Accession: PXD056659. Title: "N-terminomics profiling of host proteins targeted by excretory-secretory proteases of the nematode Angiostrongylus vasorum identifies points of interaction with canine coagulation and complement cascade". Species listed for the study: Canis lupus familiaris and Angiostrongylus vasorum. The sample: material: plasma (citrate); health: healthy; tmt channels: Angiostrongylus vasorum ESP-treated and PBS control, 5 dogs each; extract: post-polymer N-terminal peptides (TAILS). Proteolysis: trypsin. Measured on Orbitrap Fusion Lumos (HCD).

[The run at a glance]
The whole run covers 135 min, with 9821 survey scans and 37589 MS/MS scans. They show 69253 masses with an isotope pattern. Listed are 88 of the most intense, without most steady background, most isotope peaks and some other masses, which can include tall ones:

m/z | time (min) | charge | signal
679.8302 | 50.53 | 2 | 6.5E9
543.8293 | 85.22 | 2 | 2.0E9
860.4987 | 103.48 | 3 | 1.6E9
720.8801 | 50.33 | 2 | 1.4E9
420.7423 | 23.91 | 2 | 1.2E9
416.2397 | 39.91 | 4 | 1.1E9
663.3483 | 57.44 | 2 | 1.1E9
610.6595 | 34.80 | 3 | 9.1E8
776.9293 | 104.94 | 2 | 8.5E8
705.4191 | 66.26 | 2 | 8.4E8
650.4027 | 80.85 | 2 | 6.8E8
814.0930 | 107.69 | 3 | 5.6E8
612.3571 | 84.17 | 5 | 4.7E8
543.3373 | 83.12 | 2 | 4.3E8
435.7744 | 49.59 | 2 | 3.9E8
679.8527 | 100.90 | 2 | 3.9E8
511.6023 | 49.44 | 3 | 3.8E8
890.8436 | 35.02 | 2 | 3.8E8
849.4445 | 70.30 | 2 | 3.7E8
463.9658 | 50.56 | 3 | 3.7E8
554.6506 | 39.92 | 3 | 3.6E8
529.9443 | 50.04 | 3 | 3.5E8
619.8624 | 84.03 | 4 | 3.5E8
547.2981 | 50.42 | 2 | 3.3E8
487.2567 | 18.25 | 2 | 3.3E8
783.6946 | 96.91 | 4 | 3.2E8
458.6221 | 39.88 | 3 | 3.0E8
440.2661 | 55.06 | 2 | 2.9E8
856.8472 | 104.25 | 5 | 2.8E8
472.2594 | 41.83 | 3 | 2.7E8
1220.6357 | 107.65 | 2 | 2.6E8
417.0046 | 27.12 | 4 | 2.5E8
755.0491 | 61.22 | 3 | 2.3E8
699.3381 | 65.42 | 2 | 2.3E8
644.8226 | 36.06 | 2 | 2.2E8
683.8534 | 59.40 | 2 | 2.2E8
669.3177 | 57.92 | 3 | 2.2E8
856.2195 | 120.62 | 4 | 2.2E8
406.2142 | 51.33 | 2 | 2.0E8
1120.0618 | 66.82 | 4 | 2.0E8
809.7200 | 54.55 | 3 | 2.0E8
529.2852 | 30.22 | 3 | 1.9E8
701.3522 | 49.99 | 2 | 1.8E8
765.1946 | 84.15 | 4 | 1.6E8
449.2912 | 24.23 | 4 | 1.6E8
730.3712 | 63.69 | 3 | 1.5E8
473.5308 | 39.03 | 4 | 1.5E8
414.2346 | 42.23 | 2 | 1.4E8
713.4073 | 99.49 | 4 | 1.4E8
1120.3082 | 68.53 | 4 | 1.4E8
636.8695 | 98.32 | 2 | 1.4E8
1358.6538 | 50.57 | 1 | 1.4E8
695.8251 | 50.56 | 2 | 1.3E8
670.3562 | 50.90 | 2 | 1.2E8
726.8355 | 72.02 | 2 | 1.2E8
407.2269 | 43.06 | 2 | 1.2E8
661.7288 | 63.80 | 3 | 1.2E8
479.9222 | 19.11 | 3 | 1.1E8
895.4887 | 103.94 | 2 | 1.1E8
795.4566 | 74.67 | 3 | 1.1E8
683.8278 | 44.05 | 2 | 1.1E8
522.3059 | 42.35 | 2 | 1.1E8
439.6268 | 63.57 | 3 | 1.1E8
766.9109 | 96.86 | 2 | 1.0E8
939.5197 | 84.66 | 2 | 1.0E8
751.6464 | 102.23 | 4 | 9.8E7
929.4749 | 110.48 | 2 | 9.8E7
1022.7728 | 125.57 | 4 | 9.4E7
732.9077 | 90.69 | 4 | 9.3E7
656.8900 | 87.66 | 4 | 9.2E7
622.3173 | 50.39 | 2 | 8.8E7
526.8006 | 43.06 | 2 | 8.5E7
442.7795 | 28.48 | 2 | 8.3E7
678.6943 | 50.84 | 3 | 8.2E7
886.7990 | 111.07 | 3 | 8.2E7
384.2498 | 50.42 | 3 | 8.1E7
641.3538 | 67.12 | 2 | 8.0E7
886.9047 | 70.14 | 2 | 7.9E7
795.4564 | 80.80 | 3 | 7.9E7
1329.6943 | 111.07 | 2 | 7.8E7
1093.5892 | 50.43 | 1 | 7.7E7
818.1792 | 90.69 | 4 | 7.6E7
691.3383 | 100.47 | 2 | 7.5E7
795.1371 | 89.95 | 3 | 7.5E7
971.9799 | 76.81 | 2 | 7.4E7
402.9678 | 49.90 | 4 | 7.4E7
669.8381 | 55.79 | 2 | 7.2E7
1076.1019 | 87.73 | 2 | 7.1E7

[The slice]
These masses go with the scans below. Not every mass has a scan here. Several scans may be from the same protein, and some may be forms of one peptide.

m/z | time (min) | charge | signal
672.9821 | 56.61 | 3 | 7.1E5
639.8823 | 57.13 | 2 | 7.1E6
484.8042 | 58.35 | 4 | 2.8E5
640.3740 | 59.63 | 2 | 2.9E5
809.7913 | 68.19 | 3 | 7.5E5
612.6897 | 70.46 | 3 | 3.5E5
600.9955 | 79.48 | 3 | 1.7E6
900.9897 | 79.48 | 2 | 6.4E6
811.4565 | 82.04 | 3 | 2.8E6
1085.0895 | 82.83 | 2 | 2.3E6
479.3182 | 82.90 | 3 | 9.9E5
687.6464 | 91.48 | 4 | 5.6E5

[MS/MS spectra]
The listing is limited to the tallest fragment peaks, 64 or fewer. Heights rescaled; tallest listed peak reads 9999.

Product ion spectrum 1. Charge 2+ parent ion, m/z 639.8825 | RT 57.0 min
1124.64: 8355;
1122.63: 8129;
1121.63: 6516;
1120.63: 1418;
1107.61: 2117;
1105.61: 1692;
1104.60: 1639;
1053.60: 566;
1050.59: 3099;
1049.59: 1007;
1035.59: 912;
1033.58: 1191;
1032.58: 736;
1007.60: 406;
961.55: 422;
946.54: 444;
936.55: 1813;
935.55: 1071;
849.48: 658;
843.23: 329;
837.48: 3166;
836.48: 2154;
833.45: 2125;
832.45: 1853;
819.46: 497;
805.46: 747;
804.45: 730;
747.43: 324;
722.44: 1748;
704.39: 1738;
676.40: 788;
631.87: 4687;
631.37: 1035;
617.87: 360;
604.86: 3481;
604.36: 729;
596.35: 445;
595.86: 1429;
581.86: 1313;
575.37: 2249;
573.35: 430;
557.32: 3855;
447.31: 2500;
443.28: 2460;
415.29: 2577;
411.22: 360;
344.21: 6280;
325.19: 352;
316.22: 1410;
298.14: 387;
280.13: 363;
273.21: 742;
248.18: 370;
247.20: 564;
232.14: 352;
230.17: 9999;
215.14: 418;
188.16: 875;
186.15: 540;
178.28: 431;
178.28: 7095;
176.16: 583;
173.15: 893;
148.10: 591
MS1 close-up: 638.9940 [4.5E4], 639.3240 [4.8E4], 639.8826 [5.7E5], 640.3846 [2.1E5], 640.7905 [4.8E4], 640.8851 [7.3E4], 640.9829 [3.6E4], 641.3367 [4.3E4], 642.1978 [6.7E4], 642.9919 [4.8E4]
Top candidate: (+229.16)-NVNFQAK(+229.16) (more likely than not, 70%)
Peak assignments:
1124.64: 8355 "n/a";
1122.63: 8129 "n/a";
1121.63: 6516 "n/a";
1120.63: 1418 "n/a";
1107.61: 2117 "n/a";
1105.61: 1692 "n/a";
1104.60: 1639 "n/a";
1053.60: 566 "n/a";
1050.59: 3099 "n/a";
1049.59: 1007 "n/a";
1035.59: 912 "n/a";
1033.58: 1191 "n/a";
1032.58: 736 "n/a";
1007.60: 406 "n/a";
961.55: 422 "n/a";
946.54: 444 "n/a";
936.55: 1813 "n/a";
935.55: 1071 "y6";
849.48: 658 "n/a";
843.23: 329 "n/a";
837.48: 3166 "n/a";
836.48: 2154 "y5";
833.45: 2125 "n/a";
832.45: 1853 "b5";
819.46: 497 "y5-NH3";
805.46: 747 "a5 isotope";
804.45: 730 "a5";
747.43: 324 "n/a";
722.44: 1748 "y4";
704.39: 1738 "b4";
676.40: 788 "a4";
631.87: 4687 "n/a";
631.37: 1035 "parent-NH3^2+";
617.87: 360 "n/a";
604.86: 3481 "n/a";
604.36: 729 "n/a";
596.35: 445 "n/a";
595.86: 1429 "n/a";
581.86: 1313 "n/a";
575.37: 2249 "y3";
573.35: 430 "n/a";
557.32: 3855 "b3";
447.31: 2500 "y2";
443.28: 2460 "b2";
415.29: 2577 "a2";
411.22: 360 "n/a";
344.21: 6280 "b1";
325.19: 352 "n/a";
316.22: 1410 "a1";
298.14: 387 "n/a";
280.13: 363 "n/a";
273.21: 742 "n/a";
248.18: 370 "n/a";
247.20: 564 "n/a";
232.14: 352 "n/a";
230.17: 9999 "tag ion";
215.14: 418 "n/a";
188.16: 875 "n/a";
186.15: 540 "n/a";
178.28: 431 "n/a";
178.28: 7095 "n/a";
176.16: 583 "n/a";
173.15: 893 "n/a";
148.10: 591 "n/a"

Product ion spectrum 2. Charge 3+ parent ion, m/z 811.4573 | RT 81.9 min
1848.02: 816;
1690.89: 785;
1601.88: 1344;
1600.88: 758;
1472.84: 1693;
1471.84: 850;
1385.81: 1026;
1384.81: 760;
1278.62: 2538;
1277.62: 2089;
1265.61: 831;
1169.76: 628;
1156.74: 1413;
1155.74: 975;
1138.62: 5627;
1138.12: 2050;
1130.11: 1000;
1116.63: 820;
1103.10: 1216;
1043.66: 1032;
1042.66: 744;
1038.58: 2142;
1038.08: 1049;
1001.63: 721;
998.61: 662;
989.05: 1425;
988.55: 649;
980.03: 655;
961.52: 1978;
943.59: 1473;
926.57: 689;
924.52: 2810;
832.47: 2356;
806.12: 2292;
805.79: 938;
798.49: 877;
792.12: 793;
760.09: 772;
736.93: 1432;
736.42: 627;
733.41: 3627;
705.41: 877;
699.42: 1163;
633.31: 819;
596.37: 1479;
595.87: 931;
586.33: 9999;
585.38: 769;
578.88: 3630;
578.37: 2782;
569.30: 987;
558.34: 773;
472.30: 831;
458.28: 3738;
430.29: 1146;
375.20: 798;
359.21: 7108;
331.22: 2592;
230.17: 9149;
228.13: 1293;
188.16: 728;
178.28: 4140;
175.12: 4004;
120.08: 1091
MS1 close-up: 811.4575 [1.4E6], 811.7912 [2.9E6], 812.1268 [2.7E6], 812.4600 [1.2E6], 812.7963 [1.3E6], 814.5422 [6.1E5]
Top candidate: (+229.16)-EVQFVESGGDLVK(+229.16)PGGSLR (more likely than not, 75%)
Peak assignments:
1848.02: 816 "n/a";
1690.89: 785 "n/a";
1601.88: 1344 "y14 isotope";
1600.88: 758 "y14";
1472.84: 1693 "n/a";
1471.84: 850 "y13";
1385.81: 1026 "y12 isotope";
1384.81: 760 "y12";
1278.62: 2538 "b10 isotope";
1277.62: 2089 "b10";
1265.61: 831 "n/a";
1169.76: 628 "n/a";
1156.74: 1413 "n/a";
1155.74: 975 "y9";
1138.62: 5627 "n/a";
1138.12: 2050 "n/a";
1130.11: 1000 "n/a";
1116.63: 820 "n/a";
1103.10: 1216 "n/a";
1043.66: 1032 "n/a";
1042.66: 744 "y8";
1038.58: 2142 "n/a";
1038.08: 1049 "n/a";
1001.63: 721 "n/a";
998.61: 662 "n/a";
989.05: 1425 "n/a";
988.55: 649 "n/a";
980.03: 655 "n/a";
961.52: 1978 "b6";
943.59: 1473 "y7";
926.57: 689 "y7-NH3";
924.52: 2810 "n/a";
832.47: 2356 "b5";
806.12: 2292 "n/a";
805.79: 938 "n/a";
798.49: 877 "n/a";
792.12: 793 "n/a";
760.09: 772 "n/a";
736.93: 1432 "n/a";
736.42: 627 "y13^2+";
733.41: 3627 "b4";
705.41: 877 "a4";
699.42: 1163 "n/a";
633.31: 819 "n/a";
596.37: 1479 "n/a";
595.87: 931 "n/a";
586.33: 9999 "b3";
585.38: 769 "n/a";
578.88: 3630 "y9^2+ isotope";
578.37: 2782 "y9^2+";
569.30: 987 "n/a";
558.34: 773 "a3";
472.30: 831 "y7^2+";
458.28: 3738 "b2";
430.29: 1146 "a2";
375.20: 798 "internal VQF";
359.21: 7108 "b1";
331.22: 2592 "a1";
230.17: 9149 "tag ion";
228.13: 1293 "internal VQ";
188.16: 728 "n/a";
178.28: 4140 "n/a";
175.12: 4004 "y1";
120.08: 1091 "immonium F"

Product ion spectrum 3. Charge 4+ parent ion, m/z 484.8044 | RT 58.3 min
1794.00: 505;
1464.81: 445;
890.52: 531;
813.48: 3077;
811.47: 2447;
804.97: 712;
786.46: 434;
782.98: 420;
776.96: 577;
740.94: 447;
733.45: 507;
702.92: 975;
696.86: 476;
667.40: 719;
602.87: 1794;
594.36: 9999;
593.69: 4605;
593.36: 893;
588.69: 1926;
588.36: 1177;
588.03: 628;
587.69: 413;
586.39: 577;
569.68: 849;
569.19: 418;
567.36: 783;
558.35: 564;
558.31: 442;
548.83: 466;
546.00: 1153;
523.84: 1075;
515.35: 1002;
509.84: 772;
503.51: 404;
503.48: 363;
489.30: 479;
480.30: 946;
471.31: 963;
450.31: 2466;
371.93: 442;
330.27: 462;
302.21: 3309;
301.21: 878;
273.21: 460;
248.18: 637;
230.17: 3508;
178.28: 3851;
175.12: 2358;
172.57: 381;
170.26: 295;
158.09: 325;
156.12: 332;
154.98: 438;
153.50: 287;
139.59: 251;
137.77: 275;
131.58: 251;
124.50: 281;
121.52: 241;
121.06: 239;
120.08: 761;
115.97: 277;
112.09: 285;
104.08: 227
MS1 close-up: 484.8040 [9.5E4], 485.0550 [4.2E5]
Top candidate: (+229.16)-AAVAK(+229.16)FSAEAK(+229.16)R (almost certain, 99%)
Source protein: DUF148 domain-containing protein (ACOC_LOCUS7775, A0A0R3PQU4, Angiostrongylus costaricensis)
Peak assignments:
1794.00: 505 "n/a";
1464.81: 445 "n/a";
890.52: 531 "y6";
813.48: 3077 "n/a";
811.47: 2447 "n/a";
804.97: 712 "n/a";
786.46: 434 "y5-NH3";
782.98: 420 "y10^2+";
776.96: 577 "n/a";
740.94: 447 "n/a";
733.45: 507 "y9^2+";
702.92: 975 "b10^2+";
696.86: 476 "n/a";
667.40: 719 "b9^2+";
602.87: 1794 "b8^2+";
594.36: 9999 "b8-NH3^2+";
593.69: 4605 "n/a";
593.36: 893 "n/a";
588.69: 1926 "n/a";
588.36: 1177 "b11^3+ isotope";
588.03: 628 "b11^3+";
587.69: 413 "n/a";
586.39: 577 "y3-NH3";
569.68: 849 "n/a";
569.19: 418 "n/a";
567.36: 783 "b7^2+";
558.35: 564 "b7-H2O^2+";
558.31: 442 "n/a";
548.83: 466 "n/a";
546.00: 1153 "y11^3+";
523.84: 1075 "b6^2+";
515.35: 1002 "y2-NH3";
509.84: 772 "n/a";
503.51: 404 "n/a";
503.48: 363 "n/a";
489.30: 479 "y9^3+";
480.30: 946 "parent-H2O^4+";
471.31: 963 "b3";
450.31: 2466 "b5^2+";
371.93: 442 "n/a";
330.27: 462 "n/a";
302.21: 3309 "y3^2+";
301.21: 878 "b1";
273.21: 460 "a1";
248.18: 637 "n/a";
230.17: 3508 "tag ion";
178.28: 3851 "n/a";
175.12: 2358 "y1";
172.57: 381 "n/a";
170.26: 295 "n/a";
158.09: 325 "y1-NH3";
156.12: 332 "n/a";
154.98: 438 "n/a";
153.50: 287 "n/a";
139.59: 251 "n/a";
137.77: 275 "n/a";
131.58: 251 "n/a";
124.50: 281 "n/a";
121.52: 241 "n/a";
121.06: 239 "n/a";
120.08: 761 "immonium F";
115.97: 277 "n/a";
112.09: 285 "immonium R-NH3";
104.08: 227 "n/a"

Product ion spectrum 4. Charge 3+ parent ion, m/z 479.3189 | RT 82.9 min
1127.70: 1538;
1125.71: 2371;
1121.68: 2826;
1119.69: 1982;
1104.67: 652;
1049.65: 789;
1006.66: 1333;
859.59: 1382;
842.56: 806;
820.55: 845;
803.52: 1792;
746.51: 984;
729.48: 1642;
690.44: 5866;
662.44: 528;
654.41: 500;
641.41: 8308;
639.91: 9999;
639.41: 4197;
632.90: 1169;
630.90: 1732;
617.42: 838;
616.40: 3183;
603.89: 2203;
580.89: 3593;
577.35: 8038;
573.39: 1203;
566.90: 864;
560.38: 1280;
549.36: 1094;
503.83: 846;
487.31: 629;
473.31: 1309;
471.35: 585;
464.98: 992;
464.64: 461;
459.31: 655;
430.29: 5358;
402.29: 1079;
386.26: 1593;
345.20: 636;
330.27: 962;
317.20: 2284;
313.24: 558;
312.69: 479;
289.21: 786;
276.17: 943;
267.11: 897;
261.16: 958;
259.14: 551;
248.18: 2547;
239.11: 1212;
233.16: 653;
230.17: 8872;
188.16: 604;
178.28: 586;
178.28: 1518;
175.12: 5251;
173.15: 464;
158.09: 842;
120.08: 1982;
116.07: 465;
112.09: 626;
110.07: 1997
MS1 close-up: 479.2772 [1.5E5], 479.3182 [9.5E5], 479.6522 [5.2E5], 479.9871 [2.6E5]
Top candidate: (+229.16)-SLFLIK(+229.16)TR (almost certain, 99%)
Source protein: Coagulation factor V (F5, A0A8C0PAQ0, Canis lupus)
Peak assignments:
1127.70: 1538 "n/a";
1125.71: 2371 "n/a";
1121.68: 2826 "n/a";
1119.69: 1982 "n/a";
1104.67: 652 "n/a";
1049.65: 789 "n/a";
1006.66: 1333 "y6";
859.59: 1382 "y5";
842.56: 806 "y5-NH3";
820.55: 845 "n/a";
803.52: 1792 "b5";
746.51: 984 "y4";
729.48: 1642 "y4-NH3";
690.44: 5866 "b4";
662.44: 528 "a4";
654.41: 500 "n/a";
641.41: 8308 "n/a";
639.91: 9999 "n/a";
639.41: 4197 "n/a";
632.90: 1169 "n/a";
630.90: 1732 "n/a";
617.42: 838 "n/a";
616.40: 3183 "y3-NH3";
603.89: 2203 "n/a";
580.89: 3593 "b6^2+";
577.35: 8038 "b3";
573.39: 1203 "n/a";
566.90: 864 "n/a";
560.38: 1280 "y7^2+";
549.36: 1094 "a3";
503.83: 846 "y6^2+";
487.31: 629 "n/a";
473.31: 1309 "parent-H2O^3+";
471.35: 585 "internal IK(+229.16)";
464.98: 992 "n/a";
464.64: 461 "n/a";
459.31: 655 "internal K(+229.16)T";
430.29: 5358 "b2";
402.29: 1079 "a2";
386.26: 1593 "n/a";
345.20: 636 "n/a";
330.27: 962 "n/a";
317.20: 2284 "b1";
313.24: 558 "n/a";
312.69: 479 "n/a";
289.21: 786 "a1";
276.17: 943 "y2";
267.11: 897 "n/a";
261.16: 958 "internal LF";
259.14: 551 "y2-NH3";
248.18: 2547 "n/a";
239.11: 1212 "n/a";
233.16: 653 "internal LF-CO";
230.17: 8872 "tag ion";
188.16: 604 "n/a";
178.28: 586 "n/a";
178.28: 1518 "n/a";
175.12: 5251 "y1";
173.15: 464 "n/a";
158.09: 842 "y1-NH3";
120.08: 1982 "immonium F";
116.07: 465 "n/a";
112.09: 626 "immonium R-NH3";
110.07: 1997 "n/a"

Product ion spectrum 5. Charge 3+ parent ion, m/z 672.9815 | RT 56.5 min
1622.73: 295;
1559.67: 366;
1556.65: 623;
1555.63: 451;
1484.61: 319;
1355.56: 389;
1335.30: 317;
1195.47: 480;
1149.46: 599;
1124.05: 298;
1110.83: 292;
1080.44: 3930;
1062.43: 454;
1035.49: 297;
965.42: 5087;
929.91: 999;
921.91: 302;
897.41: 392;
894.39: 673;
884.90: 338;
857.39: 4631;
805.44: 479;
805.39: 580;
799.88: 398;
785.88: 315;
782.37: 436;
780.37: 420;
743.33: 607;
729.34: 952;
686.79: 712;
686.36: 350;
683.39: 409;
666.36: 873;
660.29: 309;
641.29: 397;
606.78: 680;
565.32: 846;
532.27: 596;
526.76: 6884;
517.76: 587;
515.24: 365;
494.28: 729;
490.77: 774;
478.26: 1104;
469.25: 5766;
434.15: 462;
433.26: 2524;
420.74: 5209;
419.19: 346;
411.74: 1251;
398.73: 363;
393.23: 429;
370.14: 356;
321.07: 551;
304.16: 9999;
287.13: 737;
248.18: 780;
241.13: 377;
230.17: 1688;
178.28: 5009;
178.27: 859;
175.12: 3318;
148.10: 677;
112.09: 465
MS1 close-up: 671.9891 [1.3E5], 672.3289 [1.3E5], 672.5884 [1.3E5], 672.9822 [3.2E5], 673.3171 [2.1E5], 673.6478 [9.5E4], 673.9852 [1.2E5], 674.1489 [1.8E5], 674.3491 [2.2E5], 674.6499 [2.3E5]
Top candidate: (+229.16)-YTATRDN(+0.98)C(+57.02)C(+57.02)ILDER (almost certain, 99%)
Source protein: Fibrinogen gamma chain (FGG, A0A8P0TNR1, Canis lupus)
Peak assignments:
1622.73: 295 "n/a";
1559.67: 366 "n/a";
1556.65: 623 "n/a";
1555.63: 451 "n/a";
1484.61: 319 "n/a";
1355.56: 389 "b9-NH3";
1335.30: 317 "n/a";
1195.47: 480 "y9";
1149.46: 599 "n/a";
1124.05: 298 "n/a";
1110.83: 292 "n/a";
1080.44: 3930 "y8";
1062.43: 454 "y8-H2O";
1035.49: 297 "b7-NH3";
965.42: 5087 "y7";
929.91: 999 "n/a";
921.91: 302 "b13^2+";
897.41: 392 "n/a";
894.39: 673 "n/a";
884.90: 338 "n/a";
857.39: 4631 "b12^2+";
805.44: 479 "b5-NH3";
805.39: 580 "y6";
799.88: 398 "b11^2+";
785.88: 315 "n/a";
782.37: 436 "n/a";
780.37: 420 "n/a";
743.33: 607 "b10^2+";
729.34: 952 "n/a";
686.79: 712 "b9^2+";
686.36: 350 "n/a";
683.39: 409 "n/a";
666.36: 873 "b4";
660.29: 309 "n/a";
641.29: 397 "n/a";
606.78: 680 "b8^2+";
565.32: 846 "b3";
532.27: 596 "y4";
526.76: 6884 "b7^2+";
517.76: 587 "b7-H2O^2+";
515.24: 365 "y4-NH3";
494.28: 729 "b2";
490.77: 774 "n/a";
478.26: 1104 "n/a";
469.25: 5766 "b6^2+";
434.15: 462 "internal C(+57.02)C(+57.02)I";
433.26: 2524 "n/a";
420.74: 5209 "n/a";
419.19: 346 "y3";
411.74: 1251 "b5^2+";
398.73: 363 "n/a";
393.23: 429 "b1";
370.14: 356 "n/a";
321.07: 551 "internal C(+57.02)C(+57.02)";
304.16: 9999 "y2";
287.13: 737 "y2-NH3";
248.18: 780 "n/a";
241.13: 377 "n/a";
230.17: 1688 "tag ion";
178.28: 5009 "n/a";
178.27: 859 "n/a";
175.12: 3318 "y1";
148.10: 677 "n/a";
112.09: 465 "immonium R-NH3"

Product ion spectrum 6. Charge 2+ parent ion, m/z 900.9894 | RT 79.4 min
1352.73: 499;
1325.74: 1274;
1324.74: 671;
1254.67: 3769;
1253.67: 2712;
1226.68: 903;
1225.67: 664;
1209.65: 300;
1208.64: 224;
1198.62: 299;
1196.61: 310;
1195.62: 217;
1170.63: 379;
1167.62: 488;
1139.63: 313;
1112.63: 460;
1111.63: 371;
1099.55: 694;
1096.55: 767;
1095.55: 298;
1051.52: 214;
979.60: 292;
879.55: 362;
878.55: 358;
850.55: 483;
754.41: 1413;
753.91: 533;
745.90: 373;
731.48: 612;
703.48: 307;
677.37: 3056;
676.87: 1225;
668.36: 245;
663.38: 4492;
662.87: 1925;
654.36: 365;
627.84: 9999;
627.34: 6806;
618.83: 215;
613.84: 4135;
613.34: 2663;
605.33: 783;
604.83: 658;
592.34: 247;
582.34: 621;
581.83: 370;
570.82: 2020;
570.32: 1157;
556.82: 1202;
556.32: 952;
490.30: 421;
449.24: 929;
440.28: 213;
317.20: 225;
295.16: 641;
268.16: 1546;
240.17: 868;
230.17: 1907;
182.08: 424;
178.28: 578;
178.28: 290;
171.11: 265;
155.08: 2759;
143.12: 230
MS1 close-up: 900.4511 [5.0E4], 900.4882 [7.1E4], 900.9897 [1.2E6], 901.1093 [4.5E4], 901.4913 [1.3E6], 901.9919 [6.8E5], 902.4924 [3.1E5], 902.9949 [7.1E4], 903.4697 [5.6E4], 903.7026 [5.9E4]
Top candidate: (+229.16)-SGK(+229.16)FTC(+57.02)NVPGIY (almost certain, 99%)
Source protein: Adiponectin A (C1QB, J9P1G2, Canis lupus)
Peak assignments:
1352.73: 499 "b8";
1325.74: 1274 "n/a";
1324.74: 671 "a8";
1254.67: 3769 "b7 isotope";
1253.67: 2712 "b7";
1226.68: 903 "a7 isotope";
1225.67: 664 "a7";
1209.65: 300 "n/a";
1208.64: 224 "n/a";
1198.62: 299 "n/a";
1196.61: 310 "n/a";
1195.62: 217 "n/a";
1170.63: 379 "n/a";
1167.62: 488 "n/a";
1139.63: 313 "b6";
1112.63: 460 "a6 isotope";
1111.63: 371 "a6";
1099.55: 694 "n/a";
1096.55: 767 "n/a";
1095.55: 298 "n/a";
1051.52: 214 "n/a";
979.60: 292 "b5";
879.55: 362 "b4 isotope";
878.55: 358 "b4";
850.55: 483 "a4";
754.41: 1413 "n/a";
753.91: 533 "b10^2+";
745.90: 373 "n/a";
731.48: 612 "b3";
703.48: 307 "a3";
677.37: 3056 "n/a";
676.87: 1225 "b8^2+";
668.36: 245 "b8-NH3^2+";
663.38: 4492 "n/a";
662.87: 1925 "n/a";
654.36: 365 "n/a";
627.84: 9999 "b7^2+ isotope";
627.34: 6806 "b7^2+";
618.83: 215 "b7-NH3^2+";
613.84: 4135 "n/a";
613.34: 2663 "n/a";
605.33: 783 "n/a";
604.83: 658 "n/a";
592.34: 247 "n/a";
582.34: 621 "n/a";
581.83: 370 "n/a";
570.82: 2020 "n/a";
570.32: 1157 "b6^2+";
556.82: 1202 "n/a";
556.32: 952 "n/a";
490.30: 421 "n/a";
449.24: 929 "y4";
440.28: 213 "n/a";
317.20: 225 "b1";
295.16: 641 "y2";
268.16: 1546 "internal PGI";
240.17: 868 "n/a";
230.17: 1907 "tag ion";
182.08: 424 "y1";
178.28: 578 "n/a";
178.28: 290 "n/a";
171.11: 265 "n/a";
155.08: 2759 "n/a";
143.12: 230 "n/a"

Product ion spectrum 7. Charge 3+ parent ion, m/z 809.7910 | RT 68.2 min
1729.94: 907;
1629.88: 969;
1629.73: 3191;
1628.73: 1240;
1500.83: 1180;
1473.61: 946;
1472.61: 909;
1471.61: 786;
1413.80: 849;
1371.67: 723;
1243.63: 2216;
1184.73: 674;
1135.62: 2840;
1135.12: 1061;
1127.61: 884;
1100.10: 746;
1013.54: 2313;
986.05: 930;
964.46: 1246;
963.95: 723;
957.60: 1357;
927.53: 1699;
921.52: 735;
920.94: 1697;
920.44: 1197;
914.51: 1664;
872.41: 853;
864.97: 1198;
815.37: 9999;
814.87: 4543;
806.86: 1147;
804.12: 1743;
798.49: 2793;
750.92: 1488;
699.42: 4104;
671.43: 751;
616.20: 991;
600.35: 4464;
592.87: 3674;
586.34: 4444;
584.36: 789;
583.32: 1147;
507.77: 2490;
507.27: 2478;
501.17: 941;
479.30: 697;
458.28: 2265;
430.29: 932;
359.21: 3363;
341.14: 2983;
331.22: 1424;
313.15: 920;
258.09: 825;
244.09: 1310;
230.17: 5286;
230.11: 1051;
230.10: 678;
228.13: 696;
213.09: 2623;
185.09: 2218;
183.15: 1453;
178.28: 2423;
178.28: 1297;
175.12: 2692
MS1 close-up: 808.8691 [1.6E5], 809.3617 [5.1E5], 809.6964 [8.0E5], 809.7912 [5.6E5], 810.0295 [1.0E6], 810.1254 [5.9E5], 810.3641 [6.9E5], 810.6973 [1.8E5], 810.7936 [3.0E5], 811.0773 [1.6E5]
Top candidate: (+229.16)-EVQQVESGGELVK(+229.16)PGGSLR (less likely, 30%)
Source protein: Ig-like domain-containing protein (A0A8I3PWK4, Canis lupus), if the peptide is right
Peak assignments:
1729.94: 907 "n/a";
1629.88: 969 "n/a";
1629.73: 3191 "n/a";
1628.73: 1240 "n/a";
1500.83: 1180 "n/a";
1473.61: 946 "n/a";
1472.61: 909 "n/a";
1471.61: 786 "n/a";
1413.80: 849 "n/a";
1371.67: 723 "n/a";
1243.63: 2216 "n/a";
1184.73: 674 "n/a";
1135.62: 2840 "n/a";
1135.12: 1061 "n/a";
1127.61: 884 "n/a";
1100.10: 746 "n/a";
1013.54: 2313 "n/a";
986.05: 930 "n/a";
964.46: 1246 "n/a";
963.95: 723 "n/a";
957.60: 1357 "n/a";
927.53: 1699 "n/a";
921.52: 735 "b13^2+";
920.94: 1697 "n/a";
920.44: 1197 "n/a";
914.51: 1664 "n/a";
872.41: 853 "n/a";
864.97: 1198 "n/a";
815.37: 9999 "n/a";
814.87: 4543 "n/a";
806.86: 1147 "n/a";
804.12: 1743 "parent-NH3^3+";
798.49: 2793 "n/a";
750.92: 1488 "n/a";
699.42: 4104 "n/a";
671.43: 751 "n/a";
616.20: 991 "n/a";
600.35: 4464 "n/a";
592.87: 3674 "n/a";
586.34: 4444 "b3";
584.36: 789 "n/a";
583.32: 1147 "n/a";
507.77: 2490 "n/a";
507.27: 2478 "n/a";
501.17: 941 "n/a";
479.30: 697 "n/a";
458.28: 2265 "b2";
430.29: 932 "a2";
359.21: 3363 "b1";
341.14: 2983 "n/a";
331.22: 1424 "a1";
313.15: 920 "n/a";
258.09: 825 "n/a";
244.09: 1310 "n/a";
230.17: 5286 "tag ion";
230.11: 1051 "n/a";
230.10: 678 "n/a";
228.13: 696 "n/a";
213.09: 2623 "n/a";
185.09: 2218 "n/a";
183.15: 1453 "n/a";
178.28: 2423 "n/a";
178.28: 1297 "n/a";
175.12: 2692 "y1"

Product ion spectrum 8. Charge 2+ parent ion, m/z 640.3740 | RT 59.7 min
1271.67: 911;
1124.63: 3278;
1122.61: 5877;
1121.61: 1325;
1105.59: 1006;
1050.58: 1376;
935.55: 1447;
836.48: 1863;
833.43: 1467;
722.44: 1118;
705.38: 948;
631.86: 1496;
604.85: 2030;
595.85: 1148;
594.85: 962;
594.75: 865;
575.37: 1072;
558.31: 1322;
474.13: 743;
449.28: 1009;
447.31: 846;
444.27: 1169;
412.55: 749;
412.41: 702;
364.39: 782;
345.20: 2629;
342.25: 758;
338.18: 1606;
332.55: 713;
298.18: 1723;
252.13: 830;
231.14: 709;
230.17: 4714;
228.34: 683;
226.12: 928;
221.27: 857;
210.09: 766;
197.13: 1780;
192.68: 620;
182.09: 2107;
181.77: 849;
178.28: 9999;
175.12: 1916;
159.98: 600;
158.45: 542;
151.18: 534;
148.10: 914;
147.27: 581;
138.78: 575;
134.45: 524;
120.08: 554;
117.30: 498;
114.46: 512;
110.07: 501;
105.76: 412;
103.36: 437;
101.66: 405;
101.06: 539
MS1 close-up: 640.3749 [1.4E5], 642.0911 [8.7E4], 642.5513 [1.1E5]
Top candidate: (+229.16)-N(+0.98)NVFQAK(+229.16) (highly likely, 85%); or (+229.16)-N(+0.98)VNFQAK(+229.16) (less likely, 10%)
The order of two neighbouring residues is in doubt.
Source protein: DDB1 and CUL4 associated factor 8 (LOC491793, A0A8C0SB23, Canis lupus)
Peak assignments (first sequence):
1271.67: 911 "n/a";
1124.63: 3278 "n/a";
1122.61: 5877 "n/a";
1121.61: 1325 "n/a";
1105.59: 1006 "n/a";
1050.58: 1376 "n/a";
935.55: 1447 "y6";
836.48: 1863 "n/a";
833.43: 1467 "b5";
722.44: 1118 "y4";
705.38: 948 "b4";
631.86: 1496 "parent-NH3^2+";
604.85: 2030 "n/a";
595.85: 1148 "n/a";
594.85: 962 "n/a";
594.75: 865 "n/a";
575.37: 1072 "y3";
558.31: 1322 "b3";
474.13: 743 "n/a";
449.28: 1009 "n/a";
447.31: 846 "y2";
444.27: 1169 "n/a";
412.55: 749 "n/a";
412.41: 702 "n/a";
364.39: 782 "n/a";
345.20: 2629 "b1";
342.25: 758 "n/a";
338.18: 1606 "n/a";
332.55: 713 "n/a";
298.18: 1723 "n/a";
252.13: 830 "n/a";
231.14: 709 "n/a";
230.17: 4714 "tag ion";
228.34: 683 "n/a";
226.12: 928 "n/a";
221.27: 857 "n/a";
210.09: 766 "n/a";
197.13: 1780 "n/a";
192.68: 620 "n/a";
182.09: 2107 "n/a";
181.77: 849 "n/a";
178.28: 9999 "n/a";
175.12: 1916 "n/a";
159.98: 600 "n/a";
158.45: 542 "n/a";
151.18: 534 "n/a";
148.10: 914 "n/a";
147.27: 581 "n/a";
138.78: 575 "n/a";
134.45: 524 "n/a";
120.08: 554 "immonium F";
117.30: 498 "n/a";
114.46: 512 "n/a";
110.07: 501 "n/a";
105.76: 412 "n/a";
103.36: 437 "n/a";
101.66: 405 "n/a";
101.06: 539 "n/a"

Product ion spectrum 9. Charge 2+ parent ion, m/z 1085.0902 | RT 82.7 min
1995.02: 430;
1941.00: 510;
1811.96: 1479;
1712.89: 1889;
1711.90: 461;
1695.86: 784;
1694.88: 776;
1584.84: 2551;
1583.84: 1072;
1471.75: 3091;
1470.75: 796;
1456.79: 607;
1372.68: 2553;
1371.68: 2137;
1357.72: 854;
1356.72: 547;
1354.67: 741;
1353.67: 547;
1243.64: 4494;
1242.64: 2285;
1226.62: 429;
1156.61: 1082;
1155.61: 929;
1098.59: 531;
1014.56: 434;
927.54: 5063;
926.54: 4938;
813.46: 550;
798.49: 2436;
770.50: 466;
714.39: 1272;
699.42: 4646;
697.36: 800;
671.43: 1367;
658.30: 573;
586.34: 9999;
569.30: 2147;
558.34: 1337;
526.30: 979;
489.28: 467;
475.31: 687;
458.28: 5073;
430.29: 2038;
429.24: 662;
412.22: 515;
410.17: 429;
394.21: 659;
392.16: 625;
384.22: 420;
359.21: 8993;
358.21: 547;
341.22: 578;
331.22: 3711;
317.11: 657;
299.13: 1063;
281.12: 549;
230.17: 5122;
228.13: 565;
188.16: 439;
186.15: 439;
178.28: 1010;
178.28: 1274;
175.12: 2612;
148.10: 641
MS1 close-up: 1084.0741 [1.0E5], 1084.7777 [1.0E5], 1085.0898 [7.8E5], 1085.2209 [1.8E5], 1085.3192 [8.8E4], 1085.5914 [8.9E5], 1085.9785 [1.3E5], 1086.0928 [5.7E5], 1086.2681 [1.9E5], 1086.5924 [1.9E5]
Top candidate: (+229.16)-VQQVESGGELVK(+100.02)PGGSLR (about even, 40%)
Source protein: Ig-like domain-containing protein (A0A8I3PWK4, Canis lupus), if the peptide is right
Peak assignments:
1995.02: 430 "n/a";
1941.00: 510 "n/a";
1811.96: 1479 "n/a";
1712.89: 1889 "y16";
1711.90: 461 "n/a";
1695.86: 784 "y16-NH3";
1694.88: 776 "y16-H2O";
1584.84: 2551 "y15";
1583.84: 1072 "b12";
1471.75: 3091 "n/a";
1470.75: 796 "n/a";
1456.79: 607 "n/a";
1372.68: 2553 "n/a";
1371.68: 2137 "n/a";
1357.72: 854 "y13 isotope";
1356.72: 547 "y13";
1354.67: 741 "n/a";
1353.67: 547 "n/a";
1243.64: 4494 "n/a";
1242.64: 2285 "n/a";
1226.62: 429 "n/a";
1156.61: 1082 "n/a";
1155.61: 929 "n/a";
1098.59: 531 "n/a";
1014.56: 434 "n/a";
927.54: 5063 "n/a";
926.54: 4938 "n/a";
813.46: 550 "b5";
798.49: 2436 "n/a";
770.50: 466 "n/a";
714.39: 1272 "n/a";
699.42: 4646 "n/a";
697.36: 800 "n/a";
671.43: 1367 "n/a";
658.30: 573 "n/a";
586.34: 9999 "y6";
569.30: 2147 "y6-NH3";
558.34: 1337 "n/a";
526.30: 979 "n/a";
489.28: 467 "y5";
475.31: 687 "n/a";
458.28: 5073 "n/a";
430.29: 2038 "n/a";
429.24: 662 "n/a";
412.22: 515 "internal PGGSL";
410.17: 429 "n/a";
394.21: 659 "n/a";
392.16: 625 "n/a";
384.22: 420 "n/a";
359.21: 8993 "n/a";
358.21: 547 "y3-NH3";
341.22: 578 "n/a";
331.22: 3711 "n/a";
317.11: 657 "n/a";
299.13: 1063 "internal PGGS";
281.12: 549 "n/a";
230.17: 5122 "tag ion";
228.13: 565 "n/a";
188.16: 439 "n/a";
186.15: 439 "n/a";
178.28: 1010 "n/a";
178.28: 1274 "n/a";
175.12: 2612 "y1";
148.10: 641 "n/a"

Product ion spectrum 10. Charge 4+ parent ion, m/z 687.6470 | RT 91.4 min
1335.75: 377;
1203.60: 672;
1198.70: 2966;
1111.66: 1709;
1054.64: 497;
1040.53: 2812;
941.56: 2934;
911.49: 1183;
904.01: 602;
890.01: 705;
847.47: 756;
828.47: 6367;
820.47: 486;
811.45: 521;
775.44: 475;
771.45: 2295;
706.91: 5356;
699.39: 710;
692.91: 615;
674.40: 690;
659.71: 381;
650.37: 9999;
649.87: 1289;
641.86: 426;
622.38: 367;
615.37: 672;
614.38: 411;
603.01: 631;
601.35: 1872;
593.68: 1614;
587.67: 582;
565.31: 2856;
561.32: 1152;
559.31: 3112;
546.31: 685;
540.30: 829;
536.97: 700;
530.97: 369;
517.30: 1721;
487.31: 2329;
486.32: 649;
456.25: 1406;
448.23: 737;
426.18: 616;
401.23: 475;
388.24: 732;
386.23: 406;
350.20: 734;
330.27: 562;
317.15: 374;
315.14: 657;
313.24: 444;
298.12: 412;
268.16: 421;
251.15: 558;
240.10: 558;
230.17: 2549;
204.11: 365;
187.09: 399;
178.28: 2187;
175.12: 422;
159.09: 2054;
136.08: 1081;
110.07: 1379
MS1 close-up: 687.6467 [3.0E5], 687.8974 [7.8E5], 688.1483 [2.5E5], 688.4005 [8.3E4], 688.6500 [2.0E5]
Top candidate: (+229.16)-SAVNPEK(+229.16)DIHSGLIGPLLIC(+57.02)R (almost certain, 99%)
Source protein: Coagulation factor V (F5, A0A8C0PAQ0, Canis lupus)
Peak assignments:
1335.75: 377 "y12";
1203.60: 672 "n/a";
1198.70: 2966 "y11";
1111.66: 1709 "y10";
1054.64: 497 "y9";
1040.53: 2812 "n/a";
941.56: 2934 "y8";
911.49: 1183 "n/a";
904.01: 602 "b13^2+";
890.01: 705 "n/a";
847.47: 756 "b12^2+";
828.47: 6367 "y7";
820.47: 486 "n/a";
811.45: 521 "y7-NH3";
775.44: 475 "b10^2+";
771.45: 2295 "y6";
706.91: 5356 "b9^2+";
699.39: 710 "internal PEK(+229.16)D";
692.91: 615 "n/a";
674.40: 690 "y5";
659.71: 381 "b15^3+";
650.37: 9999 "b8^2+";
649.87: 1289 "n/a";
641.86: 426 "b8-NH3^2+";
622.38: 367 "n/a";
615.37: 672 "n/a";
614.38: 411 "n/a";
603.01: 631 "b13^3+";
601.35: 1872 "b4";
593.68: 1614 "n/a";
587.67: 582 "n/a";
565.31: 2856 "b12^3+";
561.32: 1152 "y4";
559.31: 3112 "n/a";
546.31: 685 "b11^3+";
540.30: 829 "n/a";
536.97: 700 "n/a";
530.97: 369 "n/a";
517.30: 1721 "b10^3+";
487.31: 2329 "b3";
486.32: 649 "n/a";
456.25: 1406 "n/a";
448.23: 737 "y3";
426.18: 616 "n/a";
401.23: 475 "n/a";
388.24: 732 "b2";
386.23: 406 "y6^2+";
350.20: 734 "n/a";
330.27: 562 "n/a";
317.15: 374 "n/a";
315.14: 657 "n/a";
313.24: 444 "n/a";
298.12: 412 "n/a";
268.16: 421 "internal IGP";
251.15: 558 "internal IH";
240.10: 558 "n/a";
230.17: 2549 "tag ion";
204.11: 365 "n/a";
187.09: 399 "n/a";
178.28: 2187 "n/a";
175.12: 422 "y1";
159.09: 2054 "n/a";
136.08: 1081 "n/a";
110.07: 1379 "immonium H"

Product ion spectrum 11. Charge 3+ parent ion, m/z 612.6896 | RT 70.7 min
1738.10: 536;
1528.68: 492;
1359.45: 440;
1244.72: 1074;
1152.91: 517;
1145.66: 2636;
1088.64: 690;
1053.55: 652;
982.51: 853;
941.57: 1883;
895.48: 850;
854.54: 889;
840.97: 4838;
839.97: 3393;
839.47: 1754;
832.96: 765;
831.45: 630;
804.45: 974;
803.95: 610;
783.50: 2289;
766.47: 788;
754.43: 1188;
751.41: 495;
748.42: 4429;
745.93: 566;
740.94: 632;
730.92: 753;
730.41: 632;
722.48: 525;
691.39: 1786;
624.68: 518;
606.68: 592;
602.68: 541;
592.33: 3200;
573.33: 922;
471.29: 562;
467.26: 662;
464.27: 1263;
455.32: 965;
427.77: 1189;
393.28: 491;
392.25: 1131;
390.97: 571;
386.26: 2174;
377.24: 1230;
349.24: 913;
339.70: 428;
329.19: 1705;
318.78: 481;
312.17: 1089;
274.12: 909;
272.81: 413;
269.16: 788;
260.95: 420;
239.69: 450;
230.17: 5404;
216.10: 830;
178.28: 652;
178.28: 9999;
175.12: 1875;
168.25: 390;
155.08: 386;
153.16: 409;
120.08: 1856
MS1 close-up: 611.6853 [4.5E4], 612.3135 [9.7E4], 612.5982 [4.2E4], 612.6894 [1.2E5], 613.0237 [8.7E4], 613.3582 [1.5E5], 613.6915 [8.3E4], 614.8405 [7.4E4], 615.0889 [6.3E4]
Top candidate: (+229.16)-FSQVGFSAPK(+229.16)PGR (almost certain, 99%)
Source protein: Coagulation factor V (F5, A0A8C0PAQ0, Canis lupus)
Peak assignments:
1738.10: 536 "n/a";
1528.68: 492 "n/a";
1359.45: 440 "n/a";
1244.72: 1074 "y10";
1152.91: 517 "n/a";
1145.66: 2636 "y9";
1088.64: 690 "y8";
1053.55: 652 "b8";
982.51: 853 "b7";
941.57: 1883 "y7";
895.48: 850 "b6";
854.54: 889 "y6";
840.97: 4838 "n/a";
839.97: 3393 "n/a";
839.47: 1754 "n/a";
832.96: 765 "n/a";
831.45: 630 "n/a";
804.45: 974 "n/a";
803.95: 610 "n/a";
783.50: 2289 "y5";
766.47: 788 "y5-NH3";
754.43: 1188 "b10^2+";
751.41: 495 "n/a";
748.42: 4429 "b5";
745.93: 566 "n/a";
740.94: 632 "n/a";
730.92: 753 "y12^2+ isotope";
730.41: 632 "y12^2+";
722.48: 525 "n/a";
691.39: 1786 "b4";
624.68: 518 "n/a";
606.68: 592 "parent-H2O^3+";
602.68: 541 "n/a";
592.33: 3200 "b3";
573.33: 922 "y9^2+";
471.29: 562 "y7^2+";
467.26: 662 "n/a";
464.27: 1263 "b2";
455.32: 965 "internal PK(+229.16)";
427.77: 1189 "y6^2+";
393.28: 491 "n/a";
392.25: 1131 "y5^2+";
390.97: 571 "n/a";
386.26: 2174 "n/a";
377.24: 1230 "b1";
349.24: 913 "a1";
339.70: 428 "n/a";
329.19: 1705 "y3";
318.78: 481 "n/a";
312.17: 1089 "y3-NH3";
274.12: 909 "n/a";
272.81: 413 "n/a";
269.16: 788 "n/a";
260.95: 420 "n/a";
239.69: 450 "n/a";
230.17: 5404 "tag ion";
216.10: 830 "internal SQ";
178.28: 652 "n/a";
178.28: 9999 "n/a";
175.12: 1875 "y1";
168.25: 390 "n/a";
155.08: 386 "internal PG";
153.16: 409 "n/a";
120.08: 1856 "immonium F"

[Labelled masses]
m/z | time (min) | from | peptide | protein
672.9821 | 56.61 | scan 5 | (+229.16)-YTATRDN(+0.98)C(+57.02)C(+57.02)ILDER | FGG
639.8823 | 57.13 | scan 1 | (+229.16)-NVNFQAK(+229.16) (uncertain) | -
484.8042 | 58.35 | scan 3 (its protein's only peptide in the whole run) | (+229.16)-AAVAK(+229.16)FSAEAK(+229.16)R | DUF148 domain-containing protein (A0A0R3PQU4) (rests on one peptide)
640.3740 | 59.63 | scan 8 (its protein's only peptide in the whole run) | (+229.16)-N(+0.98)NVFQAK(+229.16) | DDB1 and CUL4 associated factor 8 (A0A8C0SB23) (rests on one peptide)
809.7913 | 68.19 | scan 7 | (+229.16)-EVQQVESGGELVK(+229.16)PGGSLR (only a guess) | Ig-like domain-containing protein (A0A8I3PWK4), if the peptide is right
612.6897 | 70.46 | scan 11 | (+229.16)-FSQVGFSAPK(+229.16)PGR | Coagulation factor V (A0A8C0PAQ0)
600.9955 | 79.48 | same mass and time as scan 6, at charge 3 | (+229.16)-SGK(+229.16)FTC(+57.02)NVPGIY | C1QB
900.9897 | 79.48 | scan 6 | (+229.16)-SGK(+229.16)FTC(+57.02)NVPGIY | C1QB
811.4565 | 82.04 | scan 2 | (+229.16)-EVQFVESGGDLVK(+229.16)PGGSLR (uncertain) | -
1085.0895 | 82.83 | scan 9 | (+229.16)-VQQVESGGELVK(+100.02)PGGSLR (only a guess) | Ig-like domain-containing protein (A0A8I3PWK4), if the peptide is right
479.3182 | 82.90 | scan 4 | (+229.16)-SLFLIK(+229.16)TR | Coagulation factor V (A0A8C0PAQ0)
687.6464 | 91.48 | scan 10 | (+229.16)-SAVNPEK(+229.16)DIHSGLIGPLLIC(+57.02)R | Coagulation factor V (A0A8C0PAQ0)

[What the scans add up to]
- Scans 4, 10 and 11: 3 peptides of Coagulation factor V (F5, A0A8C0PAQ0, Canis lupus). These scans cover residues 877-889, 1002-1009 and 1864-1884 of its 2357 residues.